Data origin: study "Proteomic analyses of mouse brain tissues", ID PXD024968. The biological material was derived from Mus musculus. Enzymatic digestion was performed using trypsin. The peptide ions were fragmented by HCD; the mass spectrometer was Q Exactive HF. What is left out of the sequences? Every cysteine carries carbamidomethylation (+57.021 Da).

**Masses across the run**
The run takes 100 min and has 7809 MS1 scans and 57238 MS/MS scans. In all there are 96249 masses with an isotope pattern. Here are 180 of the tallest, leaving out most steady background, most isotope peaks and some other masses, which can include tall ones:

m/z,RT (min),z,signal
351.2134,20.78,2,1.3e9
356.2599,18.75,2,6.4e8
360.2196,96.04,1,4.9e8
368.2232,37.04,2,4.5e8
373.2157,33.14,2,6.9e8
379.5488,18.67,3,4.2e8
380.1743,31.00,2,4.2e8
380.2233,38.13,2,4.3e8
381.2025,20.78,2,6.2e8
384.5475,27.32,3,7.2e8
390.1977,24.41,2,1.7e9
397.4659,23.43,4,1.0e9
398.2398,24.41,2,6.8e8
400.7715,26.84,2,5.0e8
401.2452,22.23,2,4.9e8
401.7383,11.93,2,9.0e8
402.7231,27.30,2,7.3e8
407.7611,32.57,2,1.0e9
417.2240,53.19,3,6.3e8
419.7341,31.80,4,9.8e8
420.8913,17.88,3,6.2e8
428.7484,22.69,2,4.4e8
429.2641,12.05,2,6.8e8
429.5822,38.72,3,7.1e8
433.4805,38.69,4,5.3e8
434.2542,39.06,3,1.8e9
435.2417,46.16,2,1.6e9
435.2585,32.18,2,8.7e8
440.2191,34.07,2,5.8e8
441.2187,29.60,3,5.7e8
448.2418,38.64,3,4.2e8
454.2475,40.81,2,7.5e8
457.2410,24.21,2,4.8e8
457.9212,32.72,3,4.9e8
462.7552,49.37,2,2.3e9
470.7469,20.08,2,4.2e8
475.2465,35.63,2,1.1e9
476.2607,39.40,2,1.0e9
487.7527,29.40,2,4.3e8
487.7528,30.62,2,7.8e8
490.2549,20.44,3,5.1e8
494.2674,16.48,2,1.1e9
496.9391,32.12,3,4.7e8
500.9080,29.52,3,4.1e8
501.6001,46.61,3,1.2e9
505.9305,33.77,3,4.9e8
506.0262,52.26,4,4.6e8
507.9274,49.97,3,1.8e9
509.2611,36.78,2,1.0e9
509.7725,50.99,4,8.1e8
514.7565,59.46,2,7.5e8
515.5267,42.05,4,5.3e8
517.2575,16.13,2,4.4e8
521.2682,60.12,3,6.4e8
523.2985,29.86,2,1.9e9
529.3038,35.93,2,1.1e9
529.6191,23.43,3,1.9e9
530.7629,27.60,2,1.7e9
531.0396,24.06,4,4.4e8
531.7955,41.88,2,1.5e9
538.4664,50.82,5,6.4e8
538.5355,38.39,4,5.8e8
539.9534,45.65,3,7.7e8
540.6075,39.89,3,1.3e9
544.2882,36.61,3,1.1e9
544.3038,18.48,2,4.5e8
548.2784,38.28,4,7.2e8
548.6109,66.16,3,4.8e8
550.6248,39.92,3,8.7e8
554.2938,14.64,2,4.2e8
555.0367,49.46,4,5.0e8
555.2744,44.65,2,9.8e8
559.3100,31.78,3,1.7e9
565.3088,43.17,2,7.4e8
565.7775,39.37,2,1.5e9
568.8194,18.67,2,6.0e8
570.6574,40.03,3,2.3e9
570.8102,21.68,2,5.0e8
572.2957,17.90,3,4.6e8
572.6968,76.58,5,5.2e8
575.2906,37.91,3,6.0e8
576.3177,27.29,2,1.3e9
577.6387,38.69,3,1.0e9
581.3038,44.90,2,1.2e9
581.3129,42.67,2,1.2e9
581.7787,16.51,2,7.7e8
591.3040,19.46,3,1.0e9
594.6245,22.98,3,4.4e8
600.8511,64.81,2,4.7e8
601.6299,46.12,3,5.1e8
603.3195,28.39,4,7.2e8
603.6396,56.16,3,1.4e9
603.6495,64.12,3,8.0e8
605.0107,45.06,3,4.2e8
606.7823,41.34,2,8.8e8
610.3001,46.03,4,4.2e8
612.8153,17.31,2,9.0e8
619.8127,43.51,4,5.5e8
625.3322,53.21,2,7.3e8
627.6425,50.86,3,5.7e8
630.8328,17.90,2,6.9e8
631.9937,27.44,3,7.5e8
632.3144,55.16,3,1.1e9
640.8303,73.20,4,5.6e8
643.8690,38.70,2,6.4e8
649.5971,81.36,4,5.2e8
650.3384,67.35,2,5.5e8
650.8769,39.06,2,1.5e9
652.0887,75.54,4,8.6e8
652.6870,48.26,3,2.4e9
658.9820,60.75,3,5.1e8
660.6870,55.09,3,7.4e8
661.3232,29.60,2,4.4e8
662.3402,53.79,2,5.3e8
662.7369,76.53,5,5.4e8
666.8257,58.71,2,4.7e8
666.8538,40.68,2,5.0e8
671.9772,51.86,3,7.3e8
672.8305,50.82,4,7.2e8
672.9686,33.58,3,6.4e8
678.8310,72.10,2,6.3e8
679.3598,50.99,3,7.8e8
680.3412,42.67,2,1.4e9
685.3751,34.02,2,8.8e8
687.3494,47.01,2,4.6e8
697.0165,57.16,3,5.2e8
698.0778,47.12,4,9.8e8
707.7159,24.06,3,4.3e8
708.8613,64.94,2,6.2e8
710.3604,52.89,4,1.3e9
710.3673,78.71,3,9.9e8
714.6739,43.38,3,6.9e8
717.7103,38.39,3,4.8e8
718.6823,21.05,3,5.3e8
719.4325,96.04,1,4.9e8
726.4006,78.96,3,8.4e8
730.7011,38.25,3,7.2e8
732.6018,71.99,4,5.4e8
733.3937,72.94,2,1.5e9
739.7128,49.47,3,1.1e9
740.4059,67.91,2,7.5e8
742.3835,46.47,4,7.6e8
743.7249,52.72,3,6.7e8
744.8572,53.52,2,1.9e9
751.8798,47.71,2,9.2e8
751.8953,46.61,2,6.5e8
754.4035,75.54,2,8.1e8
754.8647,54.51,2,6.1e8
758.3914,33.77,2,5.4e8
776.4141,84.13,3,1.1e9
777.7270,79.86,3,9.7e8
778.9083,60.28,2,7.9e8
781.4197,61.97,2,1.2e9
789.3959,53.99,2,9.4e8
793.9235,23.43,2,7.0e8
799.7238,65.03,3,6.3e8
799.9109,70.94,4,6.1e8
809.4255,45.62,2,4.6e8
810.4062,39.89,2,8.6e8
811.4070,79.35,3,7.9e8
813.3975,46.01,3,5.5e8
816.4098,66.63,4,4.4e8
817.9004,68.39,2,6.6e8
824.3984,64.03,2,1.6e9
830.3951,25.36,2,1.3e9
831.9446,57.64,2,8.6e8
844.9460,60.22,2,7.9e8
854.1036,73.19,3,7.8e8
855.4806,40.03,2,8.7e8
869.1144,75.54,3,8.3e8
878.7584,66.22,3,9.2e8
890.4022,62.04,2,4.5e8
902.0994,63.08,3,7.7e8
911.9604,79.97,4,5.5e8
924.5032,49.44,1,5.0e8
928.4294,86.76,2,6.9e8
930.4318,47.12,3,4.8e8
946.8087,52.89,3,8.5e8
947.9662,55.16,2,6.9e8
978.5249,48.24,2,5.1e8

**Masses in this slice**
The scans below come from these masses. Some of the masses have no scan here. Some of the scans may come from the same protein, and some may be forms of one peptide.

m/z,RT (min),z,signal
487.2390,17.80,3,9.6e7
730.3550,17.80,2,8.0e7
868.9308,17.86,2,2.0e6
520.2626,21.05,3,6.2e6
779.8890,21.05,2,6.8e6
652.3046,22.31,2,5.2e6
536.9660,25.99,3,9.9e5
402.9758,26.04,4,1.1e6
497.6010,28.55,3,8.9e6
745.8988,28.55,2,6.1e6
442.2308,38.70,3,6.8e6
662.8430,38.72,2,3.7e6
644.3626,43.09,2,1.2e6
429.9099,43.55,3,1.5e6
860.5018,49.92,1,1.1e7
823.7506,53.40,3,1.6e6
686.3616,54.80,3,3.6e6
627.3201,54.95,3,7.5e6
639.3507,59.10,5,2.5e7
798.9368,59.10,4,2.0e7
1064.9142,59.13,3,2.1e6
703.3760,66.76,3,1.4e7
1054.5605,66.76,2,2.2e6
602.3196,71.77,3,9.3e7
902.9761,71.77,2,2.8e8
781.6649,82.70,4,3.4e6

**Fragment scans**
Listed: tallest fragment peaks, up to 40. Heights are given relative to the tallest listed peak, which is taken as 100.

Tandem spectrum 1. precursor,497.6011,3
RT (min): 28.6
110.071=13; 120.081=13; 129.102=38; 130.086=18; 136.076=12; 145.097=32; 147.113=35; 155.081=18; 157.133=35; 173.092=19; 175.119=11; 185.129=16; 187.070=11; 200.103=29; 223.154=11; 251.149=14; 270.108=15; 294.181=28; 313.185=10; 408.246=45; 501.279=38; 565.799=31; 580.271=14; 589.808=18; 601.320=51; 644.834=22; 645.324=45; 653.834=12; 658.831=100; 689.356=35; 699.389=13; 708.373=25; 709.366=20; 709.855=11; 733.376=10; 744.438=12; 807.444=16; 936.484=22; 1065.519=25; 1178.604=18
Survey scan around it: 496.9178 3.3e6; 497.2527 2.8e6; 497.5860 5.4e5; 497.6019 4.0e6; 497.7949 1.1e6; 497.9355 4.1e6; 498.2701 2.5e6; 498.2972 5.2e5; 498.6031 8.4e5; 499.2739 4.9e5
Matched peaks: y1-H2O+ 129.10, y1-NH3+ 130.09, y1+ 147.11, a2+ 157.13, b2+ 185.13, b3+ 313.19, y5+ 580.27, y10++ 589.81, y11-H2O++ 644.83, y11-NH3++ 645.32, y11++ 653.83, y12++ 689.36, y6+ 708.37, y7+ 807.44, y8+ 936.48, y9+ 1065.52, y10+ 1178.60
Candidate: IAQLEEVKQSSMK, 0.99
From: ATP synthase peripheral stalk subunit b, mitochondrial (Atp5pb, Q9CQQ7)

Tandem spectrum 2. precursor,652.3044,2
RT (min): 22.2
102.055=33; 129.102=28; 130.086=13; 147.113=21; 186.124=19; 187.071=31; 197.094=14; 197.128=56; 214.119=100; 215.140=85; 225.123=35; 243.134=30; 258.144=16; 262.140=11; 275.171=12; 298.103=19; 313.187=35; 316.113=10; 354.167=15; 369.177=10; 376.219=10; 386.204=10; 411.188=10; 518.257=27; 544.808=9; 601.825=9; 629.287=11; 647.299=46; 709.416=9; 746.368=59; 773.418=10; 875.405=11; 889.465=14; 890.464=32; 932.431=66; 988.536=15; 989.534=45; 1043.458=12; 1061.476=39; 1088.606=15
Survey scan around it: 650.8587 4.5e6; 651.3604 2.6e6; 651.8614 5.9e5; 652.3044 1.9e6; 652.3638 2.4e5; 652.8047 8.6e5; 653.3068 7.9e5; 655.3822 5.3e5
Matched peaks: a1+ 102.06, y1-H2O+ 129.10, y1-NH3+ 130.09, y1+ 147.11, int EG 187.07, a2+ 215.14, b2-H2O+ 225.12, b2+ 243.13, y2-NH3+ 258.14, y2+ 275.17, int EGE-H2O 298.10, int EGE 316.11, b3-H2O+ 354.17, y3-H2O+ 386.20, b4-H2O+ 411.19, y4+ 518.26, y5-H2O+ 629.29, y5+ 647.30, y6+ 746.37, y7+ 875.41, y8+ 932.43, y9-H2O+ 1043.46, y9+ 1061.48
Candidate: ELEGEVENEQK, 0.99
From: Myosin-1 (Myh1, Q5SX40) (or a close relative)

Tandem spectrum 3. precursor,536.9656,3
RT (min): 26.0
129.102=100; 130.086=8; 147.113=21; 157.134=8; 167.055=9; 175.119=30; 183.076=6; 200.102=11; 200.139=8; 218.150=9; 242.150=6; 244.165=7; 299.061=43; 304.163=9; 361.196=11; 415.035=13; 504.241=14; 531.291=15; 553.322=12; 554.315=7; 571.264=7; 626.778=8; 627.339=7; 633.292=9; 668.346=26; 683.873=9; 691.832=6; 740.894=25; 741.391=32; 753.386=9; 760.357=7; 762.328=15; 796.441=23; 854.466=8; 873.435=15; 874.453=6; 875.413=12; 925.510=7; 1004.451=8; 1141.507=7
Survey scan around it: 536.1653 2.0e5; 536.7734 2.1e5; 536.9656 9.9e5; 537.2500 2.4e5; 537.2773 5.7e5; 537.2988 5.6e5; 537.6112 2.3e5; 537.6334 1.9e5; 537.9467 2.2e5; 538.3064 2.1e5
Matched peaks: y1+ 175.12, p-NH3+++ 531.29, y4+ 553.32, y10++ 627.34, y5+ 668.35, y11++ 683.87, y12++ 740.89, y12++ M+1 741.39, y6+ 796.44
Candidate: KNLEQTVKDLQHR, 0.99
From: Myosin-1 (Myh1, Q5SX40) (or a close relative)

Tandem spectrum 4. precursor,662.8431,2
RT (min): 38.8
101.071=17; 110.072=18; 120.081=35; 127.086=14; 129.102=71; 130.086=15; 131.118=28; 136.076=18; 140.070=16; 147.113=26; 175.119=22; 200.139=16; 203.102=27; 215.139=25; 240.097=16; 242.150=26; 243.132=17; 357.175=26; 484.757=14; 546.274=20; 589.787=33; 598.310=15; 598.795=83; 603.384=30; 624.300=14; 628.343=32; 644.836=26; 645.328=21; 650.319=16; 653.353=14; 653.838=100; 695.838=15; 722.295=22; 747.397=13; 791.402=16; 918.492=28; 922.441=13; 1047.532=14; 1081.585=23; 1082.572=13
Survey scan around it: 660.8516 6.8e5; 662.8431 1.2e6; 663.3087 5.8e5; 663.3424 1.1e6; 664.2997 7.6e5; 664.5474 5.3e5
Matched peaks: imm. Q 101.07, y1-H2O+ 129.10, y1-NH3+ 130.09, y1+ 147.11, b2+ 242.15, b3+ 357.18, y8++ 484.76, b9++ 546.27, b10++ 589.79, y5+ 603.38, p-H2O++ 653.84, b6+ 722.30
Candidate: LQDLVDKLQSK plus a calcium ion in place of two protons (+37.947 Da), site not determined, 0.90
From: Myosin-1 (Myh1, Q5SX40)

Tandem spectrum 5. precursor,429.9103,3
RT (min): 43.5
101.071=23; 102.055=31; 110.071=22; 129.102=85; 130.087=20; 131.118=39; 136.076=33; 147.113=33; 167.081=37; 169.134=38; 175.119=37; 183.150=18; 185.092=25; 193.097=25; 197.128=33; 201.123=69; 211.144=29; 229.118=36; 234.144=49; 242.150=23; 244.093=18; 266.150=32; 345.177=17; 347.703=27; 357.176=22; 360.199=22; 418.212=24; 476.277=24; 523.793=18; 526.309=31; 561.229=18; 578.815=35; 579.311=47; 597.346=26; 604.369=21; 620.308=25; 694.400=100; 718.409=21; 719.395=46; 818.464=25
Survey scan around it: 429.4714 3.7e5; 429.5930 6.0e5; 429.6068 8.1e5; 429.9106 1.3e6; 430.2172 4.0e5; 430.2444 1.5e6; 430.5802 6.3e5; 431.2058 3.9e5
Compared with scan 4, the neutral mass is about 36.96 Da lighter. The peaks in common include scan 4's b2+, b3+ and y1+.
Matched peaks: imm. Q 101.07, y1-H2O+ 129.10, y1-NH3+ 130.09, y1+ 147.11, y2+ 234.14, b2+ 242.15, y3-H2O+ 345.18, b3+ 357.18, y6++ 360.20, y4+ 476.28, y9++ 523.79, y10-H2O++ 578.82, y10-NH3++ 579.31, y5+ 604.37, y6+ 719.40, y7+ 818.46
Candidate: LQDLVDKLQ(deam)SK, 0.98
From: Myosin-1 (Myh1, Q5SX40)

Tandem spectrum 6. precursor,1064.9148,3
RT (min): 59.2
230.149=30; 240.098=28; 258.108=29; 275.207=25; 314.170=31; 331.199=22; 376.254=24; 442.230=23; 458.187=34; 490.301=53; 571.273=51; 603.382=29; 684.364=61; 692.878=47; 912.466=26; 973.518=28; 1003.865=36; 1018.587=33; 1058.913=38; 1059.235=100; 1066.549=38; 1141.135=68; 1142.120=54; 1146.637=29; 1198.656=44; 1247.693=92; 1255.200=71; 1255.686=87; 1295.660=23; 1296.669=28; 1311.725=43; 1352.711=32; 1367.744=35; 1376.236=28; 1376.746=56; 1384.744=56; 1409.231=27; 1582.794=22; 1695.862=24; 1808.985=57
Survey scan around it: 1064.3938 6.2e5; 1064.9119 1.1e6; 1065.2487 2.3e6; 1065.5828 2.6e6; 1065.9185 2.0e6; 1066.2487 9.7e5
Matched peaks: int TK 230.15, int EQ-H2O 240.10, int EQ 258.11, y2+ 275.21, b3+ 314.17, y3+ 376.25, b4+ 442.23, int AEQE 458.19, y4+ 490.30, b5+ 571.27, y5+ 603.38, b6+ 684.36, y12++ 692.88, b8+ 912.47, b17++ 973.52, y9+ 1018.59, p-H2O+++ 1058.91, p-NH3+++ 1059.24, y20++ 1141.14, y10+ 1146.64, y21++ 1198.66, y11+ 1247.69, y22++ 1255.20, b23++ 1295.66, y23++ 1311.73, y12-NH3+ 1367.74, y24++ 1376.24, y24++ M+1 1376.75, y12+ 1384.74, b25++ 1409.23, b14+ 1582.79, b15+ 1695.86, b16+ 1808.99
Candidate: IAEQELLDASERVQLLHTQNTSLINTKK, 0.99
From: Myosin-1 (Myh1, Q5SX40) (or a close relative)

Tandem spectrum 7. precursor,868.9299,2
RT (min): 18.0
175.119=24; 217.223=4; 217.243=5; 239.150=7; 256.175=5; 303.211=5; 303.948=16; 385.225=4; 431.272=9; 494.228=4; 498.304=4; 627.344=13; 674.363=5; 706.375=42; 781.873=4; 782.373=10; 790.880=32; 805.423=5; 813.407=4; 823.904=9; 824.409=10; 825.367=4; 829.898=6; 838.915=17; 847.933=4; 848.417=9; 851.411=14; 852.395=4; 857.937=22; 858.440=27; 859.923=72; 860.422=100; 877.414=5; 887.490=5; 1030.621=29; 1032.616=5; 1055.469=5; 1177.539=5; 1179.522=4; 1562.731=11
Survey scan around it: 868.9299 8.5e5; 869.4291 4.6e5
Matched peaks: y1+ 175.12, b2-NH3+ 239.15, b2+ 256.18, y2+ 303.21, b3+ 385.23, y3+ 431.27, b4+ 498.30, b5+ 627.34, y5+ 674.36, b13++ 781.87, b7+ 813.41, y6+ 825.37, p-H2O++ 859.92, p-NH3++ 860.42, b10+ 1177.54, b13+ 1562.73
Candidate: VRELEGEVENEQKR, carrying a sodium ion in place of a proton (+21.982 Da) at an undetermined site, 0.90
From: Myosin-1 (Myh1, Q5SX40) (or a close relative)

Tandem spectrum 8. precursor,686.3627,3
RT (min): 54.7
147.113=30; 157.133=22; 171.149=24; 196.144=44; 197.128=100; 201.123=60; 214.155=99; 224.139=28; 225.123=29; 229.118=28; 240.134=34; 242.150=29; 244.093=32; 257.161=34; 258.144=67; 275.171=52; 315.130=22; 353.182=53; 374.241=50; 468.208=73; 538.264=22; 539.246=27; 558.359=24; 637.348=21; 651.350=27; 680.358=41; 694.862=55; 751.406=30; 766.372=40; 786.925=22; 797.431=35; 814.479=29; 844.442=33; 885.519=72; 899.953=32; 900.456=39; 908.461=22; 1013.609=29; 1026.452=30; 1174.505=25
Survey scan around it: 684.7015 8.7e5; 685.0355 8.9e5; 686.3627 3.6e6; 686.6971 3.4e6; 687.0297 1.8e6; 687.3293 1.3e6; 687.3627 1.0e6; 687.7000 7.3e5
Matched peaks: y1+ 147.11, int ID-CO 201.12, a2+ 214.16, b2-H2O+ 224.14, b2-NH3+ 225.12, int ID 229.12, b2+ 242.15, int QD 244.09, y2-H2O+ 257.16, y2-NH3+ 258.14, y2+ 275.17, int QDA 315.13, b3-NH3+ 353.18, y3+ 374.24, b4-NH3+ 468.21, b5-H2O+ 538.26, b5-NH3+ 539.25, y5+ 558.36, y11++ 637.35, b6-H2O+ 651.35, p-H2O+++ 680.36, y12++ 694.86, y13++ 751.41, b7-H2O+ 766.37, y14++ 786.93, y7+ 814.48, y15++ 844.44, y8+ 885.52, y16-NH3++ 899.95, y16-NH3++ M+1 900.46, y16++ 908.46, y9+ 1013.61, b9-H2O+ 1026.45
Candidate: QIQDAIDMEKAQQALVQK, 0.99
From: ATP synthase peripheral stalk subunit b, mitochondrial (Atp5pb, Q9CQQ7)

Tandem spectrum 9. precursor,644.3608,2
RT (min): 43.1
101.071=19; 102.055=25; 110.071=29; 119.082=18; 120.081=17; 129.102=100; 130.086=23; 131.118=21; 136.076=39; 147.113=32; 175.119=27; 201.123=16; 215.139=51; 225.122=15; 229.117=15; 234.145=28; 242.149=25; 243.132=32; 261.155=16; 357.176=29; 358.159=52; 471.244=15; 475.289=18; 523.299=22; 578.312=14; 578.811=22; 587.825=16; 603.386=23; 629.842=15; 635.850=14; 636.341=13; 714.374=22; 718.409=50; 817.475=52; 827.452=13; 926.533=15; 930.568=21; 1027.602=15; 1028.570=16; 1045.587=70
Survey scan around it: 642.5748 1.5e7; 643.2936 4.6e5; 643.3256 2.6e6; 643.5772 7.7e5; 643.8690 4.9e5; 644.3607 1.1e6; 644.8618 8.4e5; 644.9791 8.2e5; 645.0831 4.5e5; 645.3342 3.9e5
Matched peaks: imm. Q 101.07, y1-H2O+ 129.10, y1-NH3+ 130.09, y1+ 147.11, int DL-CO 201.12, a2+ 215.14, b2-H2O+ 225.12, int DL 229.12, y2+ 234.15, int LQ 242.15, b2+ 243.13, b3+ 358.16, b4+ 471.24, y4+ 475.29, y9++ 523.30, y10-H2O++ 578.81, y10++ 587.83, y5+ 603.39, p-NH3++ 635.85, y6+ 718.41, y7+ 817.48, b8+ 926.53, y8+ 930.57, y9-NH3+ 1028.57, y9+ 1045.59
Candidate: LQ(deam)DLVDKLQSK, 0.99
From: Myosin-1 (Myh1, Q5SX40)

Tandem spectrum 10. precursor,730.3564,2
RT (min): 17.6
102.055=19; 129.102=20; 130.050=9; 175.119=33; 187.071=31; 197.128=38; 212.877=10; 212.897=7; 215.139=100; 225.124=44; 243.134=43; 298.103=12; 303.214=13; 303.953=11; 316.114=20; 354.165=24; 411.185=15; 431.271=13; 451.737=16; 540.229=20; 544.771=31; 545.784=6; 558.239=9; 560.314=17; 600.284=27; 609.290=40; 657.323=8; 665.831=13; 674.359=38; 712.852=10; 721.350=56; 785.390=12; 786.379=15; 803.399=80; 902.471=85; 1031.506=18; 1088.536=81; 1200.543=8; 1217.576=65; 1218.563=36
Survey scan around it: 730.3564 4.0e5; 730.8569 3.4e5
Relative to scan 2, this peptide measures about 156.10 Da heavier. Recurring here: scan 2's b2+. Shifted by that mass: that scan's y1+ to 303.21 (y2+ here), y2+ to 431.27 (y3+ here), y4+ to 674.36 (y5+ here), y5+ to 803.40 (y6+ here), y6+ to 902.47 (y7+ here).
Matched peaks: a1+ 102.06, y1+ 175.12, int EG 187.07, a2+ 215.14, b2-H2O+ 225.12, b2+ 243.13, int EGE-H2O 298.10, y2+ 303.21, int EGE 316.11, b3-H2O+ 354.17, b4-H2O+ 411.19, y3+ 431.27, y7++ 451.74, b5-H2O+ 540.23, y9++ 544.77, b5+ 558.24, y4+ 560.31, y10-H2O++ 600.28, y10++ 609.29, y5-NH3+ 657.32, y11++ 665.83, y5+ 674.36, p-H2O++ 721.35, y6-H2O+ 785.39, y6-NH3+ 786.38, y6+ 803.40, y7+ 902.47, y8+ 1031.51, y9+ 1088.54, y10-NH3+ 1200.54, y10+ 1217.58
Candidate: ELEGEVENEQKR, 0.99
From: Myosin-1 (Myh1, Q5SX40) (or a close relative)

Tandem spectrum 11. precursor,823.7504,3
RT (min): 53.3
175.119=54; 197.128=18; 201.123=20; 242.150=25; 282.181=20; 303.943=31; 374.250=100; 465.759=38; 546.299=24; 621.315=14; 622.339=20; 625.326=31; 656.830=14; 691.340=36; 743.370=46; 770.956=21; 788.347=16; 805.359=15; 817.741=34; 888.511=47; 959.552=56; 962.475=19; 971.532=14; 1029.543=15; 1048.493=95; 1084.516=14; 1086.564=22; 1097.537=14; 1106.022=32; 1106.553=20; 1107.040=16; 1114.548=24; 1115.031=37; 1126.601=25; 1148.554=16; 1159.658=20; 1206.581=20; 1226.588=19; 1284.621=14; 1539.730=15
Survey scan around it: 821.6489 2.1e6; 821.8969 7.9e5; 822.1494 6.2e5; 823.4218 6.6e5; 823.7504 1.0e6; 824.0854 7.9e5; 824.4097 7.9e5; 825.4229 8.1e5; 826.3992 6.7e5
Matched peaks: y1+ 175.12, int VP 197.13, b3+ 242.15, y3+ 374.25, y8++ 465.76, y5+ 546.30, y11++ 622.34, y21+++ 743.37, p-H2O+++ 817.74, b19++ 962.48, b21++ 1048.49, y21++ 1114.55, b16+ 1539.73
Candidate: AAVPSGASTGIYEALELRDGDKAR and a sodium ion in place of a proton (+21.982 Da), position not fixed by the fragments, 0.40
From: Beta-enolase (Eno3, P21550), if the peptide is right

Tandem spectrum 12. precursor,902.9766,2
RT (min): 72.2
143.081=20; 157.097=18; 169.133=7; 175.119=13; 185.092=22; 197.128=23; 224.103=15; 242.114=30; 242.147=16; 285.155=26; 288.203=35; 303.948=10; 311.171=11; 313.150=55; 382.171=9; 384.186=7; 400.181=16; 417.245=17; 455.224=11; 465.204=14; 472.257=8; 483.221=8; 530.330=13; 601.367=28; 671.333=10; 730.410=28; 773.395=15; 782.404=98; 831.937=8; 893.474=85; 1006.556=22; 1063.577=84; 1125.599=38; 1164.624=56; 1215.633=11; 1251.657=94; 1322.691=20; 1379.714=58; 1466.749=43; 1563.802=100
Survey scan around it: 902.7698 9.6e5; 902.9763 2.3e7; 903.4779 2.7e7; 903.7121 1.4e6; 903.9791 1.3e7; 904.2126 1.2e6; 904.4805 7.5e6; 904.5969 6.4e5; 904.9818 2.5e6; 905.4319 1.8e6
Matched peaks: b2+ 143.08, int PS-CO 157.10, int VP-CO 169.13, y1+ 175.12, int PS 185.09, int VP 197.13, int PSG-H2O 224.10, int PSG 242.11, b3+ 242.15, y2+ 288.20, int PSGA 313.15, int PSGAS 400.18, y3+ 417.25, y4+ 530.33, y5+ 601.37, y6+ 730.41, y15-H2O++ 773.40, y15++ 782.40, y16++ 831.94, y7+ 893.47, y8+ 1006.56, y9+ 1063.58, y10+ 1164.62, y11+ 1251.66, y12+ 1322.69, y13+ 1379.71, y14+ 1466.75, y15+ 1563.80
Candidate: AAVPSGASTGIYEALELR, 0.99
From: Beta-enolase (Eno3, P21550) (or a close relative)

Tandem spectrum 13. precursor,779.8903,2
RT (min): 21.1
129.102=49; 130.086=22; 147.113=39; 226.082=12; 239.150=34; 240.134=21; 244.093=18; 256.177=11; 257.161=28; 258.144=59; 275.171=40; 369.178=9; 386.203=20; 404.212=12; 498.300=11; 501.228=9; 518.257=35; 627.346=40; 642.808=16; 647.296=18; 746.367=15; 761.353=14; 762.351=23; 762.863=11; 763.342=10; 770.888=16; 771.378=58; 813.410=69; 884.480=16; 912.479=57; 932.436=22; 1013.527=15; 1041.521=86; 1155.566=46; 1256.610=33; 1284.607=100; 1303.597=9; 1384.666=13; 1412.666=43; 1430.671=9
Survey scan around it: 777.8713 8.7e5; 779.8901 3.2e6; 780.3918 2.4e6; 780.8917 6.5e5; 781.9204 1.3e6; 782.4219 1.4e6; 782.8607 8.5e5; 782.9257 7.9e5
Against scan 2, the neutral mass is about 255.17 Da heavier. The peaks in common include that scan's y1+, y2+, y4+, y5+, y6+ and y8+. Moved by the same mass: that scan's b2+ to 498.30 (b4+ here).
Matched peaks: y1-H2O+ 129.10, y1-NH3+ 130.09, y1+ 147.11, int EN-H2O 226.08, b2-NH3+ 239.15, int EN 244.09, b2+ 256.18, y2-H2O+ 257.16, y2-NH3+ 258.14, y2+ 275.17, y3-H2O+ 386.20, y3+ 404.21, b4+ 498.30, y4-NH3+ 501.23, y4+ 518.26, b5+ 627.35, b11++ 642.81, y5+ 647.30, y6+ 746.37, p-H2O++ 770.89, p-NH3++ 771.38, b7+ 813.41, a8+ 884.48, b8+ 912.48, y8+ 932.44, a9+ 1013.53, b9+ 1041.52, b10+ 1155.57, a11+ 1256.61, b11+ 1284.61, y11+ 1303.60, a12+ 1384.67, b12+ 1412.67
Candidate: VRELEGEVENEQK, 0.99
From: Myosin-1 (Myh1, Q5SX40) (or a close relative)

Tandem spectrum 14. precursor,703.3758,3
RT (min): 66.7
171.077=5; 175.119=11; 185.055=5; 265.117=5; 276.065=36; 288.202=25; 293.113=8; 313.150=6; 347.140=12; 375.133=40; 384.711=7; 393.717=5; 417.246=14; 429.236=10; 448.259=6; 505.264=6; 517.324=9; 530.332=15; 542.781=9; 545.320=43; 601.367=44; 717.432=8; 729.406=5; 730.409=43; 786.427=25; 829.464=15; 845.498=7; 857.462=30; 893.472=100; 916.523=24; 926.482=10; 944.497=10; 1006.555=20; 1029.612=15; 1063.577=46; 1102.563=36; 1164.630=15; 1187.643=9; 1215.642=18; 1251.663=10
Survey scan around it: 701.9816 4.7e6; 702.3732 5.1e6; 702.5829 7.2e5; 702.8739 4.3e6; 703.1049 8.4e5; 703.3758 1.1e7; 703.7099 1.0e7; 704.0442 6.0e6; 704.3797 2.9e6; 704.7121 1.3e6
Against scan 12, this peptide measures about 303.17 Da heavier. Shared peaks include that scan's y4+, y5+, y6+, y7+, y8+, y9+, y10+ and y11+. Shifted by that mass: that scan's b3+ to 545.32 (b5+ here).
Matched peaks: y1+ 175.12, int YE-CO 265.12, y2+ 288.20, int YE 293.11, int PSGA 313.15, b8-H2O++ 384.71, b8++ 393.72, y3+ 417.25, b9++ 429.24, a5+ 517.32, y4+ 530.33, b12-H2O++ 542.78, b5+ 545.32, y5+ 601.37, b7+ 729.41, y6+ 730.41, b8+ 786.43, a9+ 829.46, b9+ 857.46, y7+ 893.47, b10-H2O+ 926.48, b10+ 944.50, y8+ 1006.56, y9+ 1063.58, b12+ 1102.56, y10+ 1164.63, b13+ 1215.64, y11+ 1251.66
Candidate: FRAAVPSGASTGIYEALELR, 0.99
From: Beta-enolase (Eno3, P21550) (or a close relative)
Probably mixed in: CDVIAQGIVMAVK/2 at m/z 702.37, with b2+ 276.07, b3+ 375.13, y4+ 448.26, y7+ 717.43, y8+ 845.50, y9+ 916.52, y10+ 1029.61

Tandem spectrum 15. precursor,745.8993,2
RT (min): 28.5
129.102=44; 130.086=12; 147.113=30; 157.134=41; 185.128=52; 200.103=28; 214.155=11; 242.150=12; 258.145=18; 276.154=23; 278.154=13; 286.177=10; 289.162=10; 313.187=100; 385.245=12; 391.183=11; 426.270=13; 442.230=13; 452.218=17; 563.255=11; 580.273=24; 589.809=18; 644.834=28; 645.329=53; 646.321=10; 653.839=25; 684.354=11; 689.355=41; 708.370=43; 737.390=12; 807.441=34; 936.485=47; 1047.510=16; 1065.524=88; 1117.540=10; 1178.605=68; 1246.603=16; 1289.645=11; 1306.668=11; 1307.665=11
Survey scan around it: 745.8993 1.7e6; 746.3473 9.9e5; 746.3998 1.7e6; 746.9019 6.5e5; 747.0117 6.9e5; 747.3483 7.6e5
Same neutral mass as scan 1, in a different charge state and at about the same time. Recurring here: scan 1's y6+, y7+, y8+, y9+, y10+, y10++, y11++ and y12++.
Matched peaks: y1-H2O+ 129.10, y1-NH3+ 130.09, y1+ 147.11, a2+ 157.13, b2+ 185.13, int AQ 200.10, int QL-CO 214.16, int QL 242.15, y2+ 278.15, b3+ 313.19, b4+ 426.27, int AQLE 442.23, y4+ 452.22, y5-NH3+ 563.26, y5+ 580.27, y10++ 589.81, y11-H2O++ 644.83, y11-NH3++ 645.33, y11++ 653.84, b6+ 684.35, y12++ 689.36, y6+ 708.37, p-NH3++ 737.39, y7+ 807.44, y8+ 936.49, y9-H2O+ 1047.51, y9+ 1065.52, y10+ 1178.61, y11-NH3+ 1289.65, y11+ 1306.67, y11+ M+1 1307.67
Candidate: IAQLEEVKQSSMK, 0.99
From: ATP synthase peripheral stalk subunit b, mitochondrial (Atp5pb, Q9CQQ7)

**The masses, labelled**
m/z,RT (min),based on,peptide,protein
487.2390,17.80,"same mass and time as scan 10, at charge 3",ELEGEVENEQKR,Myh1 (or a close relative)
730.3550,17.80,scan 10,ELEGEVENEQKR,Myh1 (or a close relative)
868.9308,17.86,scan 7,VRELEGEVENEQKR + a sodium ion in place of a proton (+21.982 Da) (site open),Myh1 (or a close relative)
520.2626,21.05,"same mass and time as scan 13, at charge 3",VRELEGEVENEQK,Myh1 (or a close relative)
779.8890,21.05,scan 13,VRELEGEVENEQK,Myh1 (or a close relative)
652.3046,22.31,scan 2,ELEGEVENEQK,Myh1 (or a close relative)
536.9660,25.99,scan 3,KNLEQTVKDLQHR,Myh1 (or a close relative)
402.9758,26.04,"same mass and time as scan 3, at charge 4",KNLEQTVKDLQHR,Myh1 (or a close relative)
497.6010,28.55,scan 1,IAQLEEVKQSSMK,Atp5pb
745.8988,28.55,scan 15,IAQLEEVKQSSMK,Atp5pb
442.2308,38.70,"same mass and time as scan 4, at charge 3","LQDLVDKLQSK plus a calcium ion in place of two protons (+37.947 Da), site not determined",Myh1
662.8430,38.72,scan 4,LQDLVDKLQSK with a calcium ion in place of two protons (+37.947 Da); the site is not settled,Myh1
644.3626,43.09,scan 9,LQ(deam)DLVDKLQSK,Myh1
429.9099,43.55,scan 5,LQDLVDKLQ(deam)SK,Myh1
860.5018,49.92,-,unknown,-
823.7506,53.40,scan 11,"AAVPSGASTGIYEALELRDGDKAR plus a sodium ion in place of a proton (+21.982 Da), site not determined (only a guess)","Eno3, if the peptide is right"
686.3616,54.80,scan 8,QIQDAIDMEKAQQALVQK,Atp5pb
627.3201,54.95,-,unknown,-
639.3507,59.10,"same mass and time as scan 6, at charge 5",IAEQELLDASERVQLLHTQNTSLINTKK,Myh1 (or a close relative)
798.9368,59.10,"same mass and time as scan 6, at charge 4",IAEQELLDASERVQLLHTQNTSLINTKK,Myh1 (or a close relative)
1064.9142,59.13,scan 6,IAEQELLDASERVQLLHTQNTSLINTKK,Myh1 (or a close relative)
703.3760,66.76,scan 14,FRAAVPSGASTGIYEALELR,Eno3 (or a close relative)
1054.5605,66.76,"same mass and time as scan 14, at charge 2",FRAAVPSGASTGIYEALELR,Eno3 (or a close relative)
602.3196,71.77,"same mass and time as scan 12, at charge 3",AAVPSGASTGIYEALELR,Eno3 (or a close relative)
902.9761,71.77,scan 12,AAVPSGASTGIYEALELR,Eno3 (or a close relative)
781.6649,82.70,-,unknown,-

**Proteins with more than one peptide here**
- Scans 1, 8 and 15: 2 peptides of ATP synthase peripheral stalk subunit b, mitochondrial (Atp5pb, Q9CQQ7). These scans cover residues 132-162 of its 256 residues.
- Scans 2, 3, 4, 5, 6, 7, 9, 10 and 13: 7 peptides of Myosin-1 (Myh1, Q5SX40). These scans cover residues 1708-1735, 1791-1803, 1826-1839 and 1871-1881 of its 1942 residues. 6 of the peptides could also come from a close relative.
- Scans 12 and 14: 2 peptides of Beta-enolase (Eno3, P21550). These scans cover residues 31-50 of its 434 residues. Each could also come from a close relative. Scan 11 may belong here too.